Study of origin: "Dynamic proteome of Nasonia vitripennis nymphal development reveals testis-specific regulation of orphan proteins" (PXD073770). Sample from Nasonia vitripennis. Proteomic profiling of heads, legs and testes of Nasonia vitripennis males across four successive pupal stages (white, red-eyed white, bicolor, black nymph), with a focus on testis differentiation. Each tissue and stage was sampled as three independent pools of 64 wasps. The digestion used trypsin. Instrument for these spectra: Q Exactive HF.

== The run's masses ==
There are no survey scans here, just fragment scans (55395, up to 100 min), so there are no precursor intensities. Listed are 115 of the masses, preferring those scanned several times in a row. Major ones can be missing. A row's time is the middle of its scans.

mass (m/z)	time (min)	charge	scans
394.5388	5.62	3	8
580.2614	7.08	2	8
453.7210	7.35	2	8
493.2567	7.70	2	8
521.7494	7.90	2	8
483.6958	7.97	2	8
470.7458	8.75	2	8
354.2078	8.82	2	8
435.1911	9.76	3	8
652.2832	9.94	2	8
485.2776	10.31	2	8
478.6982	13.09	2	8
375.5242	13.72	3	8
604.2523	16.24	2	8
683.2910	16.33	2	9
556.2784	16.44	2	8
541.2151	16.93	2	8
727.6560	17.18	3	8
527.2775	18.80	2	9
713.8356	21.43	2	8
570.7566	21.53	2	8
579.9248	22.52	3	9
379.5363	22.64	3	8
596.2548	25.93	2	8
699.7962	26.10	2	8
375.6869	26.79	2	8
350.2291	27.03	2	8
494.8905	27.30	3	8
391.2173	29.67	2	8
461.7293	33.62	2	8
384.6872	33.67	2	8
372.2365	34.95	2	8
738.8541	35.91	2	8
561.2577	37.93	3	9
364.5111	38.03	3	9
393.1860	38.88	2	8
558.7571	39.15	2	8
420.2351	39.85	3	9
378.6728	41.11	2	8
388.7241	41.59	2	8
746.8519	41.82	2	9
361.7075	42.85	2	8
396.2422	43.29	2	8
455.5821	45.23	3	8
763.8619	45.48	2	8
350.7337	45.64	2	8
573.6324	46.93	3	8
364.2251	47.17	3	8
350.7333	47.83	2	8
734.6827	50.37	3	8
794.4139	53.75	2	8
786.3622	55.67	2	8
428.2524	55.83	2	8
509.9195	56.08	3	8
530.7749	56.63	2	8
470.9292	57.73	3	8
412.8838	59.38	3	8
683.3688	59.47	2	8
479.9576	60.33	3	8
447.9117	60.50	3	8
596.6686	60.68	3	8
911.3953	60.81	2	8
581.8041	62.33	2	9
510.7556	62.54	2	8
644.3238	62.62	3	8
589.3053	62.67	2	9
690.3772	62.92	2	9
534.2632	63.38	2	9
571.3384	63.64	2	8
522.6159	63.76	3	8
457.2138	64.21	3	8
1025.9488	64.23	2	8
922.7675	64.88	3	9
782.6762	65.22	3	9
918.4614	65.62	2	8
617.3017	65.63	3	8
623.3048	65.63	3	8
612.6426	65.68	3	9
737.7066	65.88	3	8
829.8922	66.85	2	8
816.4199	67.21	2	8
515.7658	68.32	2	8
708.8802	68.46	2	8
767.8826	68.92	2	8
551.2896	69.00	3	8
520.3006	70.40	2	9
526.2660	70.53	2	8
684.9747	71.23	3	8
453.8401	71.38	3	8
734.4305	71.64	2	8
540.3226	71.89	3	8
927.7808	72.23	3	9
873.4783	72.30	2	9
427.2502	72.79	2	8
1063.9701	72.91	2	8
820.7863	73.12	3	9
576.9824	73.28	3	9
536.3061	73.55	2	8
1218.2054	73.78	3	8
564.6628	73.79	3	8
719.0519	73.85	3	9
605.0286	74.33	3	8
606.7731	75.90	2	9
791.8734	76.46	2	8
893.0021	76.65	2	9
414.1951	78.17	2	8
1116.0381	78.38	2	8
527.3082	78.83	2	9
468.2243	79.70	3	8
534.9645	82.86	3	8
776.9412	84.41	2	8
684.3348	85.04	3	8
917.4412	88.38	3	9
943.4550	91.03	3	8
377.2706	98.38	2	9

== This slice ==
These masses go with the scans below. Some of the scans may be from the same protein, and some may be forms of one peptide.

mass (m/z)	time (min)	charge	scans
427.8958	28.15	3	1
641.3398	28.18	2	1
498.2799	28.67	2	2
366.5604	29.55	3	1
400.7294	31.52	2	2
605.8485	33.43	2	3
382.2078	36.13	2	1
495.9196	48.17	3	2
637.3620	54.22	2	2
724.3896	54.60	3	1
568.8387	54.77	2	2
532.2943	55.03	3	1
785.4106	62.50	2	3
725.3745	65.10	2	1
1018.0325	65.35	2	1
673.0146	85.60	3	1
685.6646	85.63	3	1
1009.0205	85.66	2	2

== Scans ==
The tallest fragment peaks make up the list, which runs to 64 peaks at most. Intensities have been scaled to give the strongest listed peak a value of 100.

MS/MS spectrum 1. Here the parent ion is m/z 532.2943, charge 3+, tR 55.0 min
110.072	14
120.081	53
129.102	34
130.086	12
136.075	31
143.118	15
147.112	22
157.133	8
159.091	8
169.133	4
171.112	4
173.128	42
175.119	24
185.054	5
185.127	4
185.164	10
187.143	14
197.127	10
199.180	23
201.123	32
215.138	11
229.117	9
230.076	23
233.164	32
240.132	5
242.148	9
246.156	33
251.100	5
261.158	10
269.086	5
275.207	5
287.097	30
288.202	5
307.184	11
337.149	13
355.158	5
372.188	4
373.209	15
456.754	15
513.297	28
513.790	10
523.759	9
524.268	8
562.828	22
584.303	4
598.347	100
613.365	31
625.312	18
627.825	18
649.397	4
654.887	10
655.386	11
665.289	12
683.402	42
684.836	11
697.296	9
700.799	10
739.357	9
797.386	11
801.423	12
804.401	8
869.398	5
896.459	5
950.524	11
Ion assignments: 175.119 y1; 230.076 b2; 242.148 int(GIA); 246.156 y2; 269.086 b3-H2O; 287.097 b3; 456.754 y8^2; 513.297 y9^2; 562.828 y10^2; 598.347 y11^2; 654.887 y12^2; 655.386 y12^2 iso1; 683.402 y13^2
Candidate: DNGIAVLGLNRPEAR
Probability correct: 99%
Source protein: Methylglutaconyl-CoA hydratase, mitochondrial (100121877, A0A7M7G5J9)

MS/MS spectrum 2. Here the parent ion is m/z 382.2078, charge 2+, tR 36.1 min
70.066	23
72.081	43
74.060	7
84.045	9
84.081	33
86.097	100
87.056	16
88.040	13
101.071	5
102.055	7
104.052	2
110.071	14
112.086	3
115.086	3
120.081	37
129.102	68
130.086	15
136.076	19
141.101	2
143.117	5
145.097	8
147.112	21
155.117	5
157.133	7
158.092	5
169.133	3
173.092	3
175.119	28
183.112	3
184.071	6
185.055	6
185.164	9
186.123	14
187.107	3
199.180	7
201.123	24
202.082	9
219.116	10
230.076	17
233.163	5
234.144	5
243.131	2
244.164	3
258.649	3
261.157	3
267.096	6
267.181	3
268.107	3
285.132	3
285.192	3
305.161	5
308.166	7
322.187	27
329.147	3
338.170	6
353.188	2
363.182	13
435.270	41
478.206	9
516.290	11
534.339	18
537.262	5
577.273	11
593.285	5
Ion assignments: no assignments
Candidate: unidentified

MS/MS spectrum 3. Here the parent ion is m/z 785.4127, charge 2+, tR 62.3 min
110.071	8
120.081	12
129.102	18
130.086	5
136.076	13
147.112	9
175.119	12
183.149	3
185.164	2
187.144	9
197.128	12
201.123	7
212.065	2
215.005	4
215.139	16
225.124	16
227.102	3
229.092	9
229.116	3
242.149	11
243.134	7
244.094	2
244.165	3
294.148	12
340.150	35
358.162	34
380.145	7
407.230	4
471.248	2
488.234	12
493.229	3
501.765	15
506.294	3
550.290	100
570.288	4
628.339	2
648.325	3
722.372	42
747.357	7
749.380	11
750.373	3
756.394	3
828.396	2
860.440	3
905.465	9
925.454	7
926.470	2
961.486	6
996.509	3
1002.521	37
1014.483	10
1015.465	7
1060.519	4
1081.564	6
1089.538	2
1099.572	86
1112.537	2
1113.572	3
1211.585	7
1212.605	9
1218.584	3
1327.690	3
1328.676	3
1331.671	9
Ion assignments: 175.119 y1; 201.123 int(VT); 215.139 a2; 225.124 b2-H2O; 229.116 int(ID); 243.134 b2; 340.150 b3-H2O; 358.162 b3; 471.248 b4; 501.765 y10^2; 550.290 y11^2; 648.325 y6; 722.372 b7; 749.380 y7; 905.465 y9; 1002.521 y10; 1081.564 y11-H2O; 1099.572 y11; 1327.690 y13
Candidate: EIDLPPGVTASTVDR
Probability correct: 99%
Source protein: Uncharacterized protein (A0A7M7LUL0)

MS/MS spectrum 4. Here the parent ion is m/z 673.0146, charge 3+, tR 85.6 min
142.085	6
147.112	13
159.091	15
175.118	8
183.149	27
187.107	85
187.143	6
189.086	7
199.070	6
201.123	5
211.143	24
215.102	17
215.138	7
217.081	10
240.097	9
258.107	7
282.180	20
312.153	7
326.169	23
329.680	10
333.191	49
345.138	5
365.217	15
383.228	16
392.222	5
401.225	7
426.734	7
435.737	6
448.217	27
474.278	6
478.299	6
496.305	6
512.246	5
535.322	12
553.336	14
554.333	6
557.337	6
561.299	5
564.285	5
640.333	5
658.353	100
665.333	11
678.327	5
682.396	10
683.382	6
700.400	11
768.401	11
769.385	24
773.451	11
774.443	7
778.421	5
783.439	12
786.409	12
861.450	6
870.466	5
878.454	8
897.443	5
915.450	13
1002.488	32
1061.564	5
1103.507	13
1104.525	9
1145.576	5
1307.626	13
Ion assignments: 147.112 y1; 159.091 imm W; 183.149 int(PL-CO); 187.107 a2; 187.143 int(TL-CO); 189.086 int(TS); 199.070 int(SE-H2O); 211.143 int(PL); 215.102 b2; 215.138 int(TL); 217.081 int(SE); 240.097 int(EQ-H2O); 258.107 int(EQ); 282.180 int(PLA); 312.153 b3; 326.169 int(PID); 329.680 y5^2; 333.191 y2; 345.138 int(SEQ); 383.228 int(PLAT); 448.217 y3; 512.246 int(PIDW); 561.299 y4; 658.353 y5; 768.401 y6-H2O; 769.385 y6-NH3; 786.409 y6; 897.443 y7-H2O; 915.450 y7; 1002.488 y8; 1307.626 y11
Candidate: DVPLATLGFTSEQPIDWK
Probability correct: 99%
Source protein: Uncharacterized protein (A0A7M7LUL0)

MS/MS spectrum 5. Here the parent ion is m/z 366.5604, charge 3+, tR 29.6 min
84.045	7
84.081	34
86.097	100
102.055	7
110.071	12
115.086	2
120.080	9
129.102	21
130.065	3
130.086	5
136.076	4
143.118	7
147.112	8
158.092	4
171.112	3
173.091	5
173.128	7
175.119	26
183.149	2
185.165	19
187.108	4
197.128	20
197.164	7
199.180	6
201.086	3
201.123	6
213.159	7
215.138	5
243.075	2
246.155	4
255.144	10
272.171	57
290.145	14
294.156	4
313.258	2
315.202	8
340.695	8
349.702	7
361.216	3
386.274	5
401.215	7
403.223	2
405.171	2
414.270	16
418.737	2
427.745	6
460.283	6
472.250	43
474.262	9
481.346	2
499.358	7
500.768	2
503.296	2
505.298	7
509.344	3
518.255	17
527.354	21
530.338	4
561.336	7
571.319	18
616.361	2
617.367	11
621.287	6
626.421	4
Ion assignments: 84.045 imm E-H2O; 84.081 imm K-NH3; 86.097 imm L/I; 102.055 imm E; 143.118 int(VA-CO); 158.092 y1-NH3; 171.112 int(VA); 173.091 int(AE-CO); 175.119 y1; 185.165 int(VL-CO); 187.108 int(VS); 201.086 int(AE); 213.159 int(VL); 255.144 y2-NH3; 272.171 y2; 315.202 b3; 386.274 a4; 401.215 y3; 414.270 b4; 472.250 y4; 499.358 a5; 509.344 b5-H2O; 527.354 b5; 571.319 y5; 626.421 b6
Candidate: KVSVLVAEPR
Probability correct: 99%
Source protein: Uncharacterized protein (A0A7M7LUL0)

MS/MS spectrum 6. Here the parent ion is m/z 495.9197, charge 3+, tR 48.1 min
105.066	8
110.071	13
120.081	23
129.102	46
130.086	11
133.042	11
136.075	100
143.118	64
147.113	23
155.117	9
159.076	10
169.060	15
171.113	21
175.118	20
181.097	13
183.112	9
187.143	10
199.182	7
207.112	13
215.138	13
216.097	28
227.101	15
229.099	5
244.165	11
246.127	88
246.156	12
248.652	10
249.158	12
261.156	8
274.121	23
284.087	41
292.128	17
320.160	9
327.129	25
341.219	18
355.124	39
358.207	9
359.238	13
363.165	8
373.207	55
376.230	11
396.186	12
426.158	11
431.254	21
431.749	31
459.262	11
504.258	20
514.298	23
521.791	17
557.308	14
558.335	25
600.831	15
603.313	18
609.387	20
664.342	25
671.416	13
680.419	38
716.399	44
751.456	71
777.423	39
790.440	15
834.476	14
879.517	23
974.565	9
Ion assignments: 110.071 imm H; 136.075 imm Y; 159.076 a2; 169.060 b2-H2O; 175.118 y1; 246.156 y2; 248.652 y4^2; 284.087 b3-H2O; 355.124 b4-H2O; 359.238 y3; 363.165 int(AYQ); 376.230 y7^2; 426.158 b5-H2O; 431.749 y8-NH3^2; 521.791 y9^2; 557.308 y10^2; 609.387 y5; 680.419 y6; 751.456 y7; 879.517 y8
Candidate: EGDAAYQAALHIAR
Probability correct: 99%
Source protein: Methylglutaconyl-CoA hydratase, mitochondrial (100121877, A0A7M7G5J9)
Probable co-eluting peptide: GVYIVNVAR (2+, m/z 495.79): 320.160 b3; 459.262 y4; 558.335 y5; 671.416 y6; 834.476 y7

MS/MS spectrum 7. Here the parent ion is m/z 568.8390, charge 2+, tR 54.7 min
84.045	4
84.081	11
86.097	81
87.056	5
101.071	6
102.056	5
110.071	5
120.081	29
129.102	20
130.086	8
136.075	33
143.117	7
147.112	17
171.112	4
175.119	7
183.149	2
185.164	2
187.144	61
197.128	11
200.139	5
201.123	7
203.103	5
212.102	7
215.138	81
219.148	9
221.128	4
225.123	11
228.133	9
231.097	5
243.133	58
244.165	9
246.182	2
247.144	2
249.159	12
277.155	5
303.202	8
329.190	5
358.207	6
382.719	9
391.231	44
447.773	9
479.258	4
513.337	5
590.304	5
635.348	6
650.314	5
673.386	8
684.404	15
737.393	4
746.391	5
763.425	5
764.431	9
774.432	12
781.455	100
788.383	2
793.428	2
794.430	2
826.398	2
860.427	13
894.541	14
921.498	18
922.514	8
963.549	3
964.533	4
Ion assignments: 84.045 imm E-H2O; 84.081 imm K-NH3; 86.097 imm L/I; 87.056 imm N; 102.056 a1; 129.102 y1-H2O; 130.086 y1-NH3; 143.117 int(IG-CO); 147.112 y1; 171.112 int(IG); 212.102 int(PN); 215.138 a2; 225.123 b2-H2O; 243.133 b2; 246.182 y2; 303.202 y3; 382.719 y8-NH3^2; 391.231 y8^2; 447.773 y9^2; 479.258 int(PNGPI); 513.337 y5; 684.404 y7; 764.431 y8-NH3; 781.455 y8; 894.541 y9
Candidate: EILPNGPIGVK
Probability correct: 99%
Source protein: Methylglutaconyl-CoA hydratase, mitochondrial (100121877, A0A7M7G5J9)

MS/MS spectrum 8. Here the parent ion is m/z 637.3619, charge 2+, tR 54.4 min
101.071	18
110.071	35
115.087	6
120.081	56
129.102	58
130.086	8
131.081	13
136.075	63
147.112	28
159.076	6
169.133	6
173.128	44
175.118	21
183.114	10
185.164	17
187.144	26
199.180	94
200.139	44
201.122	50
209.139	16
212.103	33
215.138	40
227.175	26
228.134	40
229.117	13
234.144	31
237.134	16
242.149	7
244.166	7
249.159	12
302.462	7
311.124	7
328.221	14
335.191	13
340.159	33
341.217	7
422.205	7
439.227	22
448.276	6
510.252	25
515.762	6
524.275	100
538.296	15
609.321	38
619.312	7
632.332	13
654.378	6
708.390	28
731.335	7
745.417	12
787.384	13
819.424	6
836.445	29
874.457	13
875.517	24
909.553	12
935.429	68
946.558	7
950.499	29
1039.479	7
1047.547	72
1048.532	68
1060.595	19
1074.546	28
Ion assignments: 101.071 imm Q; 120.081 imm F; 129.102 y1-H2O; 130.086 y1-NH3; 147.112 y1; 199.180 a2; 227.175 b2; 234.144 y2; 340.159 int(PNQ); 439.227 int(PNQV); 510.252 y4; 515.762 y9-NH3^2; 524.275 y9^2; 538.296 int(PNQVV); 609.321 y5; 708.390 y6; 819.424 y7-NH3; 836.445 y7; 950.499 y8; 1047.547 y9
Candidate: IIPNQVVFESK
Probability correct: 99%
Source protein: Uncharacterized protein (A0A7M7LUL0)
Probable co-eluting peptide: LTNASLNLISTK (2+, m/z 637.87): 215.138 b2; 335.191 y3; 448.276 y4; 875.517 y8; 946.558 y9; 1060.595 y10

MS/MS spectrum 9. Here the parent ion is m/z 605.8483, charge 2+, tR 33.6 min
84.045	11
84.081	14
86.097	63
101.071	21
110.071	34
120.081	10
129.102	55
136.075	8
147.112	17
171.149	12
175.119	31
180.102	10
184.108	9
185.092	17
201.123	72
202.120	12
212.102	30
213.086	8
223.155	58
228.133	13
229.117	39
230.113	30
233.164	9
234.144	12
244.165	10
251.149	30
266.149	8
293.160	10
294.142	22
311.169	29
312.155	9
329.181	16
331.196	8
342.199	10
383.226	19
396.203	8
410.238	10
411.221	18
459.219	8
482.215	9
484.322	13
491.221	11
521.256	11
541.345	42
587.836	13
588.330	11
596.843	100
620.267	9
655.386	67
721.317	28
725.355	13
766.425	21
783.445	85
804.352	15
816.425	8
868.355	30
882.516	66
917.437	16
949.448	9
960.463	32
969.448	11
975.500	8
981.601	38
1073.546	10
Ion assignments: 84.045 imm Q-NH3; 86.097 imm L/I; 101.071 a1; 175.119 y1; 201.123 int(TV); 202.120 a2; 212.102 b2-H2O; 213.086 b2-NH3; 228.133 int(VQ); 230.113 b2; 311.169 b3-H2O; 312.155 b3-NH3; 329.181 b3; 410.238 b4-H2O; 411.221 b4-NH3; 484.322 y4; 541.345 y5; 596.843 prec-H2O^2; 655.386 y6; 766.425 y7-NH3; 783.445 y7; 882.516 y8
Candidate: QTVVQNGPVIR
Probability correct: 99%
Source protein: Uncharacterized protein (A0A7M7LUL0)
Probable co-eluting peptide: DIIM[Oxidation]TC[Carbamidomethyl]ESPK (2+, m/z 605.28): 147.112 y1; 229.117 b2; 244.165 y2; 331.196 y3; 342.199 b3; 620.267 y5; 721.317 y6; 868.355 y7

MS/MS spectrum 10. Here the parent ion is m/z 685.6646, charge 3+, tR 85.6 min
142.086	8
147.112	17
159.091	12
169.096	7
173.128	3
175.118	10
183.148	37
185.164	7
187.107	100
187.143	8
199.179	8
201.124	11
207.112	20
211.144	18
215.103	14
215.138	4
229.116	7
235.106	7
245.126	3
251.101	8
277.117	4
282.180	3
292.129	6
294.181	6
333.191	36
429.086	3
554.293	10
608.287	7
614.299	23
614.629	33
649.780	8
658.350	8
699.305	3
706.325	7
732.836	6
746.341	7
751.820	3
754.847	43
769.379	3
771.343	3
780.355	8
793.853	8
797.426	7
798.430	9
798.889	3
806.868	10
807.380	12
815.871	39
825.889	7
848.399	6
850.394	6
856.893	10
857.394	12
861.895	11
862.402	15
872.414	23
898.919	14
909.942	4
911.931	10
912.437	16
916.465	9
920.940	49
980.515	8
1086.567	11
Ion assignments: 147.112 y1; 159.091 imm W; 183.148 int(PL-CO); 187.107 a2; 187.143 int(TL-CO); 201.124 int(ID-CO); 211.144 int(PL); 215.103 b2; 215.138 int(TL); 229.116 int(ID); 282.180 int(PLA); 333.191 y2; 614.299 y16^3; 614.629 y16^3 iso1; 658.350 y5; 769.379 y6-NH3; 771.343 y13-H2O^2; 780.355 y13^2; 806.868 y14-H2O^2; 815.871 y14^2; 872.414 y15^2; 911.931 y16-H2O^2; 912.437 y16-H2O^2 iso1; 920.940 y16^2
Candidate: DVPLATLGFTSEQPIDWK plus a calcium ion in place of two protons (+37.947 Da), site not determined
Probability correct: 40%
Source protein: Uncharacterized protein (A0A7M7LUL0), if the peptide is right

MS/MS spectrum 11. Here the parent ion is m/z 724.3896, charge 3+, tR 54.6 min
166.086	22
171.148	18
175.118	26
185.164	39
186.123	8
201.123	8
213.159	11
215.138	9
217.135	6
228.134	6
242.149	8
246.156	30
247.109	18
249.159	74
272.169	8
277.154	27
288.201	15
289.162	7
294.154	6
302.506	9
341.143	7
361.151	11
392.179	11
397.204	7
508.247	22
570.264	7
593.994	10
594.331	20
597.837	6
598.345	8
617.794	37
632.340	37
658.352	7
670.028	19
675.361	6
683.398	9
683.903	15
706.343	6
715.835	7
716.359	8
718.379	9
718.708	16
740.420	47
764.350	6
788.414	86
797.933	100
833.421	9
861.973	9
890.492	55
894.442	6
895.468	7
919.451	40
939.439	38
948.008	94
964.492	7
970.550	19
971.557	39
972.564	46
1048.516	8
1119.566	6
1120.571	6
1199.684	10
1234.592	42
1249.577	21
Compared with scan 1, the neutral mass is about 576.29 Da heavier. The peaks in common include scan 1's y1, y2, y11^2 and y13^2.
Ion assignments: 175.118 y1; 242.149 int(GIA); 246.156 y2; 249.159 a2; 277.154 b2; 392.179 b3; 593.994 y17^3; 594.331 y17^3 iso1; 598.345 y11^2; 632.340 y18^3; 683.398 y13^2; 718.379 prec-H2O^3; 718.708 prec-NH3^3; 740.420 y14^2; 797.933 y15^2; 861.973 y16^2; 890.492 y17^2; 895.468 y8-NH3; 948.008 y18^2
Candidate: YLDGKDNGIAVLGLNRPEAR
Probability correct: 90%
Source protein: Methylglutaconyl-CoA hydratase, mitochondrial (100121877, A0A7M7G5J9)

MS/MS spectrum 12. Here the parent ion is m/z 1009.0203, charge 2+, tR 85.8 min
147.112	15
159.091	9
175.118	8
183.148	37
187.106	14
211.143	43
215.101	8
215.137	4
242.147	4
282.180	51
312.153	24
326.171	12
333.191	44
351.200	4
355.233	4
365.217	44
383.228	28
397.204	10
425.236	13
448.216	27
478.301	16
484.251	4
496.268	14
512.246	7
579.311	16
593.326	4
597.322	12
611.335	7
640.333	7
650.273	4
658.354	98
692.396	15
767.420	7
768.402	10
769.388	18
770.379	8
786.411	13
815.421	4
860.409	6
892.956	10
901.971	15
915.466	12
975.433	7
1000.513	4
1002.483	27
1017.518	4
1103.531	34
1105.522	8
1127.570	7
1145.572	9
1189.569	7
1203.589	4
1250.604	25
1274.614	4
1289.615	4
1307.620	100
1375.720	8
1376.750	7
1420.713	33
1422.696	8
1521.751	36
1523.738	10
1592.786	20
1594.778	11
Same neutral mass as scan 4, in a different charge state and at about the same time. The peaks in common include that scan's b3, y1, y2, y3, y5, y6, y8 and y11.
Ion assignments: 147.112 y1; 159.091 imm W; 183.148 int(PL-CO); 187.106 a2; 211.143 int(PL); 215.101 b2; 215.137 int(TL); 282.180 int(PLA); 312.153 b3; 326.171 int(PID); 333.191 y2; 383.228 int(PLAT); 425.236 b4; 448.216 y3; 512.246 int(PIDW); 579.311 b6-H2O; 597.322 b6; 658.354 y5; 692.396 b7-H2O; 767.420 b8; 768.402 y6-H2O; 769.388 y6-NH3; 786.411 y6; 892.956 y16-H2O^2; 901.971 y16^2; 1002.483 y8; 1103.531 y9; 1250.604 y10; 1289.615 y11-H2O; 1307.620 y11; 1420.713 y12; 1521.751 y13; 1592.786 y14
Candidate: DVPLATLGFTSEQPIDWK
Probability correct: 99%
Source protein: Uncharacterized protein (A0A7M7LUL0)

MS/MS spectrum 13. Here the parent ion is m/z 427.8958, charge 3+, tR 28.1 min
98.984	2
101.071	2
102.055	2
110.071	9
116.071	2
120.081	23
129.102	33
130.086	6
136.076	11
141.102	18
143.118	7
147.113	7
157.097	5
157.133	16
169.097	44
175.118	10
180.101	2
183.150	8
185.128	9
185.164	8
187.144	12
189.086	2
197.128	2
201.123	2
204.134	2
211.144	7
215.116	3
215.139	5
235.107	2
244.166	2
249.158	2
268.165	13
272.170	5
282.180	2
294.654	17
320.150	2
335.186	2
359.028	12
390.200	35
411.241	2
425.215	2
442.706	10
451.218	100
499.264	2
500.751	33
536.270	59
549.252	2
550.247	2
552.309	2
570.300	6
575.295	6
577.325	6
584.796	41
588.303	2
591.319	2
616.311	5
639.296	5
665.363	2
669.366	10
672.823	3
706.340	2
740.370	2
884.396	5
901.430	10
Ion assignments: 102.055 imm E; 141.102 int(PA-CO); 169.097 int(PA); 175.118 y1; 183.150 a2; 197.128 int(VP); 211.144 b2; 268.165 int(PAV); 272.170 y2; 282.180 b3; 294.654 y4^2; 390.200 y10^3; 411.241 y3-NH3; 442.706 y7-NH3^2; 451.218 y7^2; 500.751 y8^2; 536.270 y9^2; 584.796 y10^2; 588.303 y4; 884.396 y7-NH3; 901.430 y7
Candidate: LPAVPSEC[Carbamidomethyl]RPR
Probability correct: 99%
Source protein: Uncharacterized protein (A0A7M7LUL0)

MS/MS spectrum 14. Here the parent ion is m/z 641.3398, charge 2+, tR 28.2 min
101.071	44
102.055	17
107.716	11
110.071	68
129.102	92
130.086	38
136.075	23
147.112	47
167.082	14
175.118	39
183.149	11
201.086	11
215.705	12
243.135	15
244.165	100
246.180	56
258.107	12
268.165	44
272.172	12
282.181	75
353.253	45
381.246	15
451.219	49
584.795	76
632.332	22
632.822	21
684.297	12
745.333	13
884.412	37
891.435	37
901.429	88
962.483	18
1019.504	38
Same neutral mass as scan 13, at another charge and at about the same time. Recurring here: scan 13's b3, y1, y2, y7, y7^2 and y10^2.
Ion assignments: 102.055 imm E; 175.118 y1; 183.149 a2; 268.165 int(PAV); 272.172 y2; 282.181 b3; 353.253 a4; 381.246 b4; 451.219 y7^2; 584.795 y10^2; 632.332 prec-H2O^2; 632.822 prec-NH3^2; 884.412 y7-NH3; 901.429 y7
Candidate: LPAVPSEC[Carbamidomethyl]RPR
Probability correct: 99%
Source protein: Uncharacterized protein (A0A7M7LUL0)

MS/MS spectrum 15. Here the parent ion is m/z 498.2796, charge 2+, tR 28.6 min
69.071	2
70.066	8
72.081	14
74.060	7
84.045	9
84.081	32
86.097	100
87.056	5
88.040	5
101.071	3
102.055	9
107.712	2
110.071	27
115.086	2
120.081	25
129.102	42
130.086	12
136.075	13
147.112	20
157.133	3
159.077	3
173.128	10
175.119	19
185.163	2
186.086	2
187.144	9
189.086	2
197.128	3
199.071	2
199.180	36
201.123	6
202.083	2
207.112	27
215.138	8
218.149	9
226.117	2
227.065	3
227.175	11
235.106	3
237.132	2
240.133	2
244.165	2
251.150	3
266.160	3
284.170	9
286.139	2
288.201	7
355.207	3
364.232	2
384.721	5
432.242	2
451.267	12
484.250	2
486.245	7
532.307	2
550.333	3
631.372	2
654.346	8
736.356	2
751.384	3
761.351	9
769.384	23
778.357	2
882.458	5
Ion assignments: 84.045 imm E-H2O; 84.081 imm K-NH3; 86.097 imm L/I; 88.040 imm D; 102.055 imm E; 110.071 imm H; 129.102 y1-H2O; 130.086 y1-NH3; 147.112 y1; 199.180 a2; 227.175 b2; 266.160 y2-H2O; 284.170 y2; 286.139 int(LDG); 355.207 y3; 484.250 y4; 654.346 y6; 769.384 y7; 882.458 y8
Candidate: ILDGIEAHK
Probability correct: 99%
Source protein: Methylglutaconyl-CoA hydratase, mitochondrial (100121877, A0A7M7G5J9)

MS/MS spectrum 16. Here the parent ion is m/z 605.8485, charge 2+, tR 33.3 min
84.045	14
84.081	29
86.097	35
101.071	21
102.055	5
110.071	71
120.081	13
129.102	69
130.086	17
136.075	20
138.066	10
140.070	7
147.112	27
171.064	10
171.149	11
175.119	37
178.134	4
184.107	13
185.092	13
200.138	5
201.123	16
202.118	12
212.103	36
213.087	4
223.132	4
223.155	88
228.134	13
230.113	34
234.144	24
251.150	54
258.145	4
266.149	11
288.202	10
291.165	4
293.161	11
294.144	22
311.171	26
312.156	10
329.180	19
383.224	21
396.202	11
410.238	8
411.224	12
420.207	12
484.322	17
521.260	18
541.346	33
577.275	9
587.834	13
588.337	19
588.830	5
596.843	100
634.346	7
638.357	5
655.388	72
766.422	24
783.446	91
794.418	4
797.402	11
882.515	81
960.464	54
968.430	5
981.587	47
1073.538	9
Same precursor as scan 9 and at about the same time. The peaks in common include scan 9's b2, b3, y1, y4, y5, y6, y7 and y8.
Ion assignments: 84.045 imm Q-NH3; 86.097 imm L/I; 101.071 a1; 175.119 y1; 200.138 int(VQ-CO); 201.123 int(TV); 202.118 a2; 212.103 b2-H2O; 213.087 b2-NH3; 228.134 int(VQ); 230.113 b2; 288.202 y2; 311.171 b3-H2O; 312.156 b3-NH3; 329.180 b3; 410.238 b4-H2O; 411.224 b4-NH3; 484.322 y4; 541.346 y5; 596.843 prec-H2O^2; 638.357 y6-NH3; 655.388 y6; 766.422 y7-NH3; 783.446 y7; 882.515 y8; 981.587 y9
Candidate: QTVVQNGPVIR
Probability correct: 99%
Source protein: Uncharacterized protein (A0A7M7LUL0)

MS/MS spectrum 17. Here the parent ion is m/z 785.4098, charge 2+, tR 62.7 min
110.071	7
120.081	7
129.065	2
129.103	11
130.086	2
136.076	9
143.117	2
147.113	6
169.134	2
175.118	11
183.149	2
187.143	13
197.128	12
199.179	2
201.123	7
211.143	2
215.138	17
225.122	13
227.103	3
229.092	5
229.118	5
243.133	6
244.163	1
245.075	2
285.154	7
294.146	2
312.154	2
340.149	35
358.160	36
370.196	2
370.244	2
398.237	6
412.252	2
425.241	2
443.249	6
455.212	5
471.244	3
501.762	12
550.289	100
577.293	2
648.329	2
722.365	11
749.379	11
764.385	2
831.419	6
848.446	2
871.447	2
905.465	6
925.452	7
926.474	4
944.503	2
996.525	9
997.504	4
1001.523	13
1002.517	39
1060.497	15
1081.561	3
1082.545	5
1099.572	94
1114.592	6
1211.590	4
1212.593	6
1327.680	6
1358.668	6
The same precursor as scan 3 and at about the same time. Recurring here: scan 3's y6, y7, y9, y10, y10^2, y11, y11^2 and y13.
Ion assignments: 175.118 y1; 183.149 int(LP-CO); 201.123 int(VT); 211.143 int(LP); 215.138 a2; 225.122 b2-H2O; 229.118 int(ID); 243.133 b2; 340.149 b3-H2O; 358.160 b3; 443.249 a4; 471.244 b4; 501.762 y10^2; 550.289 y11^2; 577.293 y5; 648.329 y6; 722.365 b7; 749.379 y7; 831.419 y8-NH3; 848.446 y8; 905.465 y9; 1002.517 y10; 1081.561 y11-H2O; 1082.545 y11-NH3; 1099.572 y11; 1327.680 y13
Candidate: EIDLPPGVTASTVDR
Probability correct: 99%
Source protein: Uncharacterized protein (A0A7M7LUL0)

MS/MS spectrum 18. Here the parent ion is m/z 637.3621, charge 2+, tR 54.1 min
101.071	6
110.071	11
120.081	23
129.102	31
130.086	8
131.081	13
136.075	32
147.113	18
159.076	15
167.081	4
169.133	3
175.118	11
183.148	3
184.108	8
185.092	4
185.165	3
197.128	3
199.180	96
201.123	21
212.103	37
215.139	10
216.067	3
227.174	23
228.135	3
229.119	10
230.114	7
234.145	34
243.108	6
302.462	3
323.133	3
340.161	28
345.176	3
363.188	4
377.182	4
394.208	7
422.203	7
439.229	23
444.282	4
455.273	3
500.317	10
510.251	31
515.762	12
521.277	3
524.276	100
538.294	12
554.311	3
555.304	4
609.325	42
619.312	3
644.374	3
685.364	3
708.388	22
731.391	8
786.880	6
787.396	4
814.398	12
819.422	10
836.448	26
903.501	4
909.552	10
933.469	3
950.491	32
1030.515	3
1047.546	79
Same precursor as scan 8 and at about the same time. The peaks in common include that scan's y2, y4, y5, y6, y7, y8, y9 and y9^2.
Ion assignments: 101.071 imm Q; 120.081 imm F; 129.102 y1-H2O; 130.086 y1-NH3; 147.113 y1; 184.108 int(PN-CO); 199.180 a2; 212.103 int(PN); 227.174 b2; 228.135 int(QV); 234.145 y2; 243.108 int(NQ); 340.161 int(PNQ); 345.176 y3-H2O; 363.188 y3; 439.229 int(PNQV); 510.251 y4; 515.762 y9-NH3^2; 524.276 y9^2; 538.294 int(PNQVV); 609.325 y5; 685.364 int(PNQVVF); 708.388 y6; 819.422 y7-NH3; 836.448 y7; 933.469 y8-NH3; 950.491 y8; 1030.515 y9-NH3; 1047.546 y9
Candidate: IIPNQVVFESK
Probability correct: 99%
Source protein: Uncharacterized protein (A0A7M7LUL0)

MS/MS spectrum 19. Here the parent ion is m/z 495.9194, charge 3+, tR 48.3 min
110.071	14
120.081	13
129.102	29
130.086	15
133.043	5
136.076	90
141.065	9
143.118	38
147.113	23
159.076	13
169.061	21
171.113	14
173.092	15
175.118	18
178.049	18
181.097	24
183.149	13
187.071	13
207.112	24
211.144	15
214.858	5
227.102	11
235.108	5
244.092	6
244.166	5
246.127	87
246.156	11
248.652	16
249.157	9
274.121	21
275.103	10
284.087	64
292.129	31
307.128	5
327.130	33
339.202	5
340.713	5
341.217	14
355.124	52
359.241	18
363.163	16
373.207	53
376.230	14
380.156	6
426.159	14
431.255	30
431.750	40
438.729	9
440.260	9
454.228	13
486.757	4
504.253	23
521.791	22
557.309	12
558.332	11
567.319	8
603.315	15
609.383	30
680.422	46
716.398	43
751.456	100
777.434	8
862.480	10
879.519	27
Same precursor as scan 6 and at about the same time. Shared peaks include scan 6's y4^2, y5, y6, y7, y7^2, y8, y9^2 and y10^2.
Ion assignments: 110.071 imm H; 136.076 imm Y; 159.076 a2; 169.061 b2-H2O; 175.118 y1; 187.071 b2; 207.112 int(AY-CO); 235.108 int(AY); 244.092 int(GDA); 246.156 y2; 248.652 y4^2; 284.087 b3-H2O; 292.129 int(YQ); 340.713 y6^2; 355.124 b4-H2O; 359.241 y3; 363.163 int(AYQ); 376.230 y7^2; 426.159 b5-H2O; 431.750 y8-NH3^2; 440.260 y8^2; 521.791 y9^2; 557.309 y10^2; 609.383 y5; 680.422 y6; 751.456 y7; 862.480 y8-NH3; 879.519 y8
Candidate: EGDAAYQAALHIAR
Probability correct: 99%
Source protein: Methylglutaconyl-CoA hydratase, mitochondrial (100121877, A0A7M7G5J9)

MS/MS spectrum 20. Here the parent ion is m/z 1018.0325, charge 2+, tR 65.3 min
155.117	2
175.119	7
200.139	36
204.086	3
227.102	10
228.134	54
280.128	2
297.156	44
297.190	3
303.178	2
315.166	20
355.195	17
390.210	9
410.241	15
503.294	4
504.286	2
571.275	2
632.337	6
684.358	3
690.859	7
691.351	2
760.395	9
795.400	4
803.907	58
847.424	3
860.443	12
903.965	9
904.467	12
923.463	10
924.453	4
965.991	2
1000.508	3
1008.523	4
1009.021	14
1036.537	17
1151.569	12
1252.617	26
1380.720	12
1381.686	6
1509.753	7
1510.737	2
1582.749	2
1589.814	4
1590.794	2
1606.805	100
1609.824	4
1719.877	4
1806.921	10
Ion assignments: 175.119 y1; 200.139 a2; 227.102 int(PE); 228.134 b2; 297.156 b3-H2O; 303.178 y2; 315.166 b3; 355.195 int(PEK); 390.210 y3; 410.241 b4-H2O; 503.294 y4; 571.275 int(PEKTD); 632.337 y5; 684.358 int(PEKTDL); 690.859 y11^2; 760.395 y6; 795.400 y13-NH3^2; 803.907 y13^2; 860.443 y14^2; 903.965 y15^2; 904.467 y15^2 iso1; 923.463 y7; 1008.523 prec-H2O^2; 1009.021 prec-NH3^2; 1036.537 y8; 1151.569 y9; 1252.617 y10; 1380.720 y11; 1509.753 y12; 1606.805 y13; 1719.877 y14; 1806.921 y15
Candidate: NISLPEKTDLYQELSQR with an M+1 precursor
Probability correct: 99%
Source protein: Uncharacterized protein (A0A7M7LUL0)

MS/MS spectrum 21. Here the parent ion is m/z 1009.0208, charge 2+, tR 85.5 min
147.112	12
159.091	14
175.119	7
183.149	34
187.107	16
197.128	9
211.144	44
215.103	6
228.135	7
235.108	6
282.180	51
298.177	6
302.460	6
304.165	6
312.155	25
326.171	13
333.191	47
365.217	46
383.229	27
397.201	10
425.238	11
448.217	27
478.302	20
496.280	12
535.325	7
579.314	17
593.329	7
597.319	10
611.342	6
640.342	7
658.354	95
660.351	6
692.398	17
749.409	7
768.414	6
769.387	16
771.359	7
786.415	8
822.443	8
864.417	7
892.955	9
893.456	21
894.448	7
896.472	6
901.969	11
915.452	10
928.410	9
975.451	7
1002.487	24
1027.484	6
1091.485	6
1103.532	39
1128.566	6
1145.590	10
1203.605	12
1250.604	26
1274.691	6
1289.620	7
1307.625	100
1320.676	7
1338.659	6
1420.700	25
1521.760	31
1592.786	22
Same precursor as scan 12 and at about the same time. The peaks in common include that scan's y8, y9, y10, y11, y12, y13, y14 and y16^2.
Ion assignments: 147.112 y1; 159.091 imm W; 183.149 int(PL-CO); 187.107 a2; 197.128 int(VP); 211.144 int(PL); 215.103 b2; 282.180 int(PLA); 312.155 b3; 326.171 int(PID); 333.191 y2; 383.229 int(PLAT); 425.238 b4; 448.217 y3; 496.280 b5; 579.314 b6-H2O; 597.319 b6; 640.342 y5-H2O; 658.354 y5; 692.398 b7-H2O; 749.409 b8-H2O; 769.387 y6-NH3; 786.415 y6; 892.955 y16-H2O^2; 893.456 y16-NH3^2; 901.969 y16^2; 915.452 y7; 1002.487 y8; 1103.532 y9; 1250.604 y10; 1289.620 y11-H2O; 1307.625 y11; 1420.700 y12; 1521.760 y13; 1592.786 y14
Candidate: DVPLATLGFTSEQPIDWK
Probability correct: 99%
Source protein: Uncharacterized protein (A0A7M7LUL0)

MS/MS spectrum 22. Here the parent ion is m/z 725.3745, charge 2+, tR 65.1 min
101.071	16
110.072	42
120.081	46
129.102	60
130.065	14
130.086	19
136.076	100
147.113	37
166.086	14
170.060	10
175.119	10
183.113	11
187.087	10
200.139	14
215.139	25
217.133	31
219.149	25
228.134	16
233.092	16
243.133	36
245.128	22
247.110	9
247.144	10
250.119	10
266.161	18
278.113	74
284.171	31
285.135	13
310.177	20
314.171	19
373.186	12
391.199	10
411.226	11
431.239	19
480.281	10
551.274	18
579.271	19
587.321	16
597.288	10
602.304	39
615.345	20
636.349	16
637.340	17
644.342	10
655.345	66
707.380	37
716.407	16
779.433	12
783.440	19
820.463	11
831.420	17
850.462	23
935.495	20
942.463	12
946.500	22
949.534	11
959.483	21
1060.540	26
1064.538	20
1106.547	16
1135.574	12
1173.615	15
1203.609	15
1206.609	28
Ion assignments: 101.071 imm Q; 120.081 imm F; 129.102 y1-H2O; 130.086 y1-NH3; 147.113 y1; 219.149 a2; 247.144 b2; 373.186 int(PFQ); 602.304 y11^2; 615.345 y6; 831.420 y8; 959.483 y9; 1106.547 y10; 1203.609 y11
Candidate: VFPFQDTPSGNLK
Probability correct: 99%
Source protein: Uncharacterized protein (A0A7M7LUL0)
Probable co-eluting peptide: VM[Oxidation]NILHTNASQVAALDLGYK (3+, m/z 725.38): 247.110 b2; 310.177 y2; 480.281 y4; 587.321 b5; 779.433 y7; 850.462 y8; 949.534 y9

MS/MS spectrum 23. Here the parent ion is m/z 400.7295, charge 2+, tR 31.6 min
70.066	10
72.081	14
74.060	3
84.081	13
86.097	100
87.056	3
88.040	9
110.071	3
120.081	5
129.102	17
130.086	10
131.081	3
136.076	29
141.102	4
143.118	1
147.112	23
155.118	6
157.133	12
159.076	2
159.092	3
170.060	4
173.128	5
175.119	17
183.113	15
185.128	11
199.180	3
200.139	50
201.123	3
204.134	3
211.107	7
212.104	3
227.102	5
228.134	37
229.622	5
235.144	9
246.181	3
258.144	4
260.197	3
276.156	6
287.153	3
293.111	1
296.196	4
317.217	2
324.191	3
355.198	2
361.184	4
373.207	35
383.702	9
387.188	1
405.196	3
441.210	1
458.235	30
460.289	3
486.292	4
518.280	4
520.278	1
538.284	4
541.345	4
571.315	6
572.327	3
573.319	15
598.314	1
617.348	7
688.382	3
Ion assignments: 70.066 imm P; 84.081 imm K-NH3; 86.097 imm L/I; 87.056 a1; 129.102 y1-H2O; 130.086 y1-NH3; 147.112 y1; 173.128 int(IS-CO); 183.113 int(IS-H2O); 200.139 a2; 201.123 int(IS); 211.107 b2-NH3; 227.102 int(PE); 228.134 b2; 258.144 y2-H2O; 276.156 y2; 355.198 y3-H2O; 373.207 y3; 486.292 y4; 573.319 y5
Candidate: NISLPEK
Probability correct: 85%
Source protein: Uncharacterized protein (A0A7M7LUL0)

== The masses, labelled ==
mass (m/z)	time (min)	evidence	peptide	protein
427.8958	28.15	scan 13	LPAVPSEC[Carbamidomethyl]RPR	Uncharacterized protein (A0A7M7LUL0)
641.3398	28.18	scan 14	LPAVPSEC[Carbamidomethyl]RPR	Uncharacterized protein (A0A7M7LUL0)
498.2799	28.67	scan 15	ILDGIEAHK	Methylglutaconyl-CoA hydratase, mitochondrial (A0A7M7G5J9)
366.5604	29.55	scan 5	KVSVLVAEPR	Uncharacterized protein (A0A7M7LUL0)
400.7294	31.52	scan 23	NISLPEK	Uncharacterized protein (A0A7M7LUL0)
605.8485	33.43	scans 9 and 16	QTVVQNGPVIR	Uncharacterized protein (A0A7M7LUL0)
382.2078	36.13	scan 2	unknown	-
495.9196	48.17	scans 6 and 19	EGDAAYQAALHIAR	Methylglutaconyl-CoA hydratase, mitochondrial (A0A7M7G5J9)
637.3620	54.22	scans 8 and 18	IIPNQVVFESK	Uncharacterized protein (A0A7M7LUL0)
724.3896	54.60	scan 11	YLDGKDNGIAVLGLNRPEAR	Methylglutaconyl-CoA hydratase, mitochondrial (A0A7M7G5J9)
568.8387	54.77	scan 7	EILPNGPIGVK	Methylglutaconyl-CoA hydratase, mitochondrial (A0A7M7G5J9)
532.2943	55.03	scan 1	DNGIAVLGLNRPEAR	Methylglutaconyl-CoA hydratase, mitochondrial (A0A7M7G5J9)
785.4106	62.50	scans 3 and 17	EIDLPPGVTASTVDR	Uncharacterized protein (A0A7M7LUL0)
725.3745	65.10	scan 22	VFPFQDTPSGNLK	Uncharacterized protein (A0A7M7LUL0)
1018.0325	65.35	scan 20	NISLPEKTDLYQELSQR with an M+1 precursor	Uncharacterized protein (A0A7M7LUL0)
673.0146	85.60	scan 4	DVPLATLGFTSEQPIDWK	Uncharacterized protein (A0A7M7LUL0)
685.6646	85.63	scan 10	DVPLATLGFTSEQPIDWK + a calcium ion in place of two protons (+37.947 Da) (site open) (only a guess)	Uncharacterized protein (A0A7M7LUL0), if the peptide is right
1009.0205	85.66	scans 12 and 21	DVPLATLGFTSEQPIDWK	Uncharacterized protein (A0A7M7LUL0)

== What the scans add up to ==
- Scans 1, 6, 7, 11, 15 and 19: 5 peptides of Methylglutaconyl-CoA hydratase, mitochondrial (100121877, A0A7M7G5J9). These scans cover residues 43-62, 204-212 and 225-249 of its 301 residues.
- Scans 3, 4, 5, 8, 9, 12, 13, 14, 16, 17, 18, 20, 21, 22 and 23: 9 peptides of Uncharacterized protein (A0A7M7LUL0). These scans cover residues 319-352, 373-387, 394-404 and 422-467 of its 1207 residues. Scan 10 may belong here too.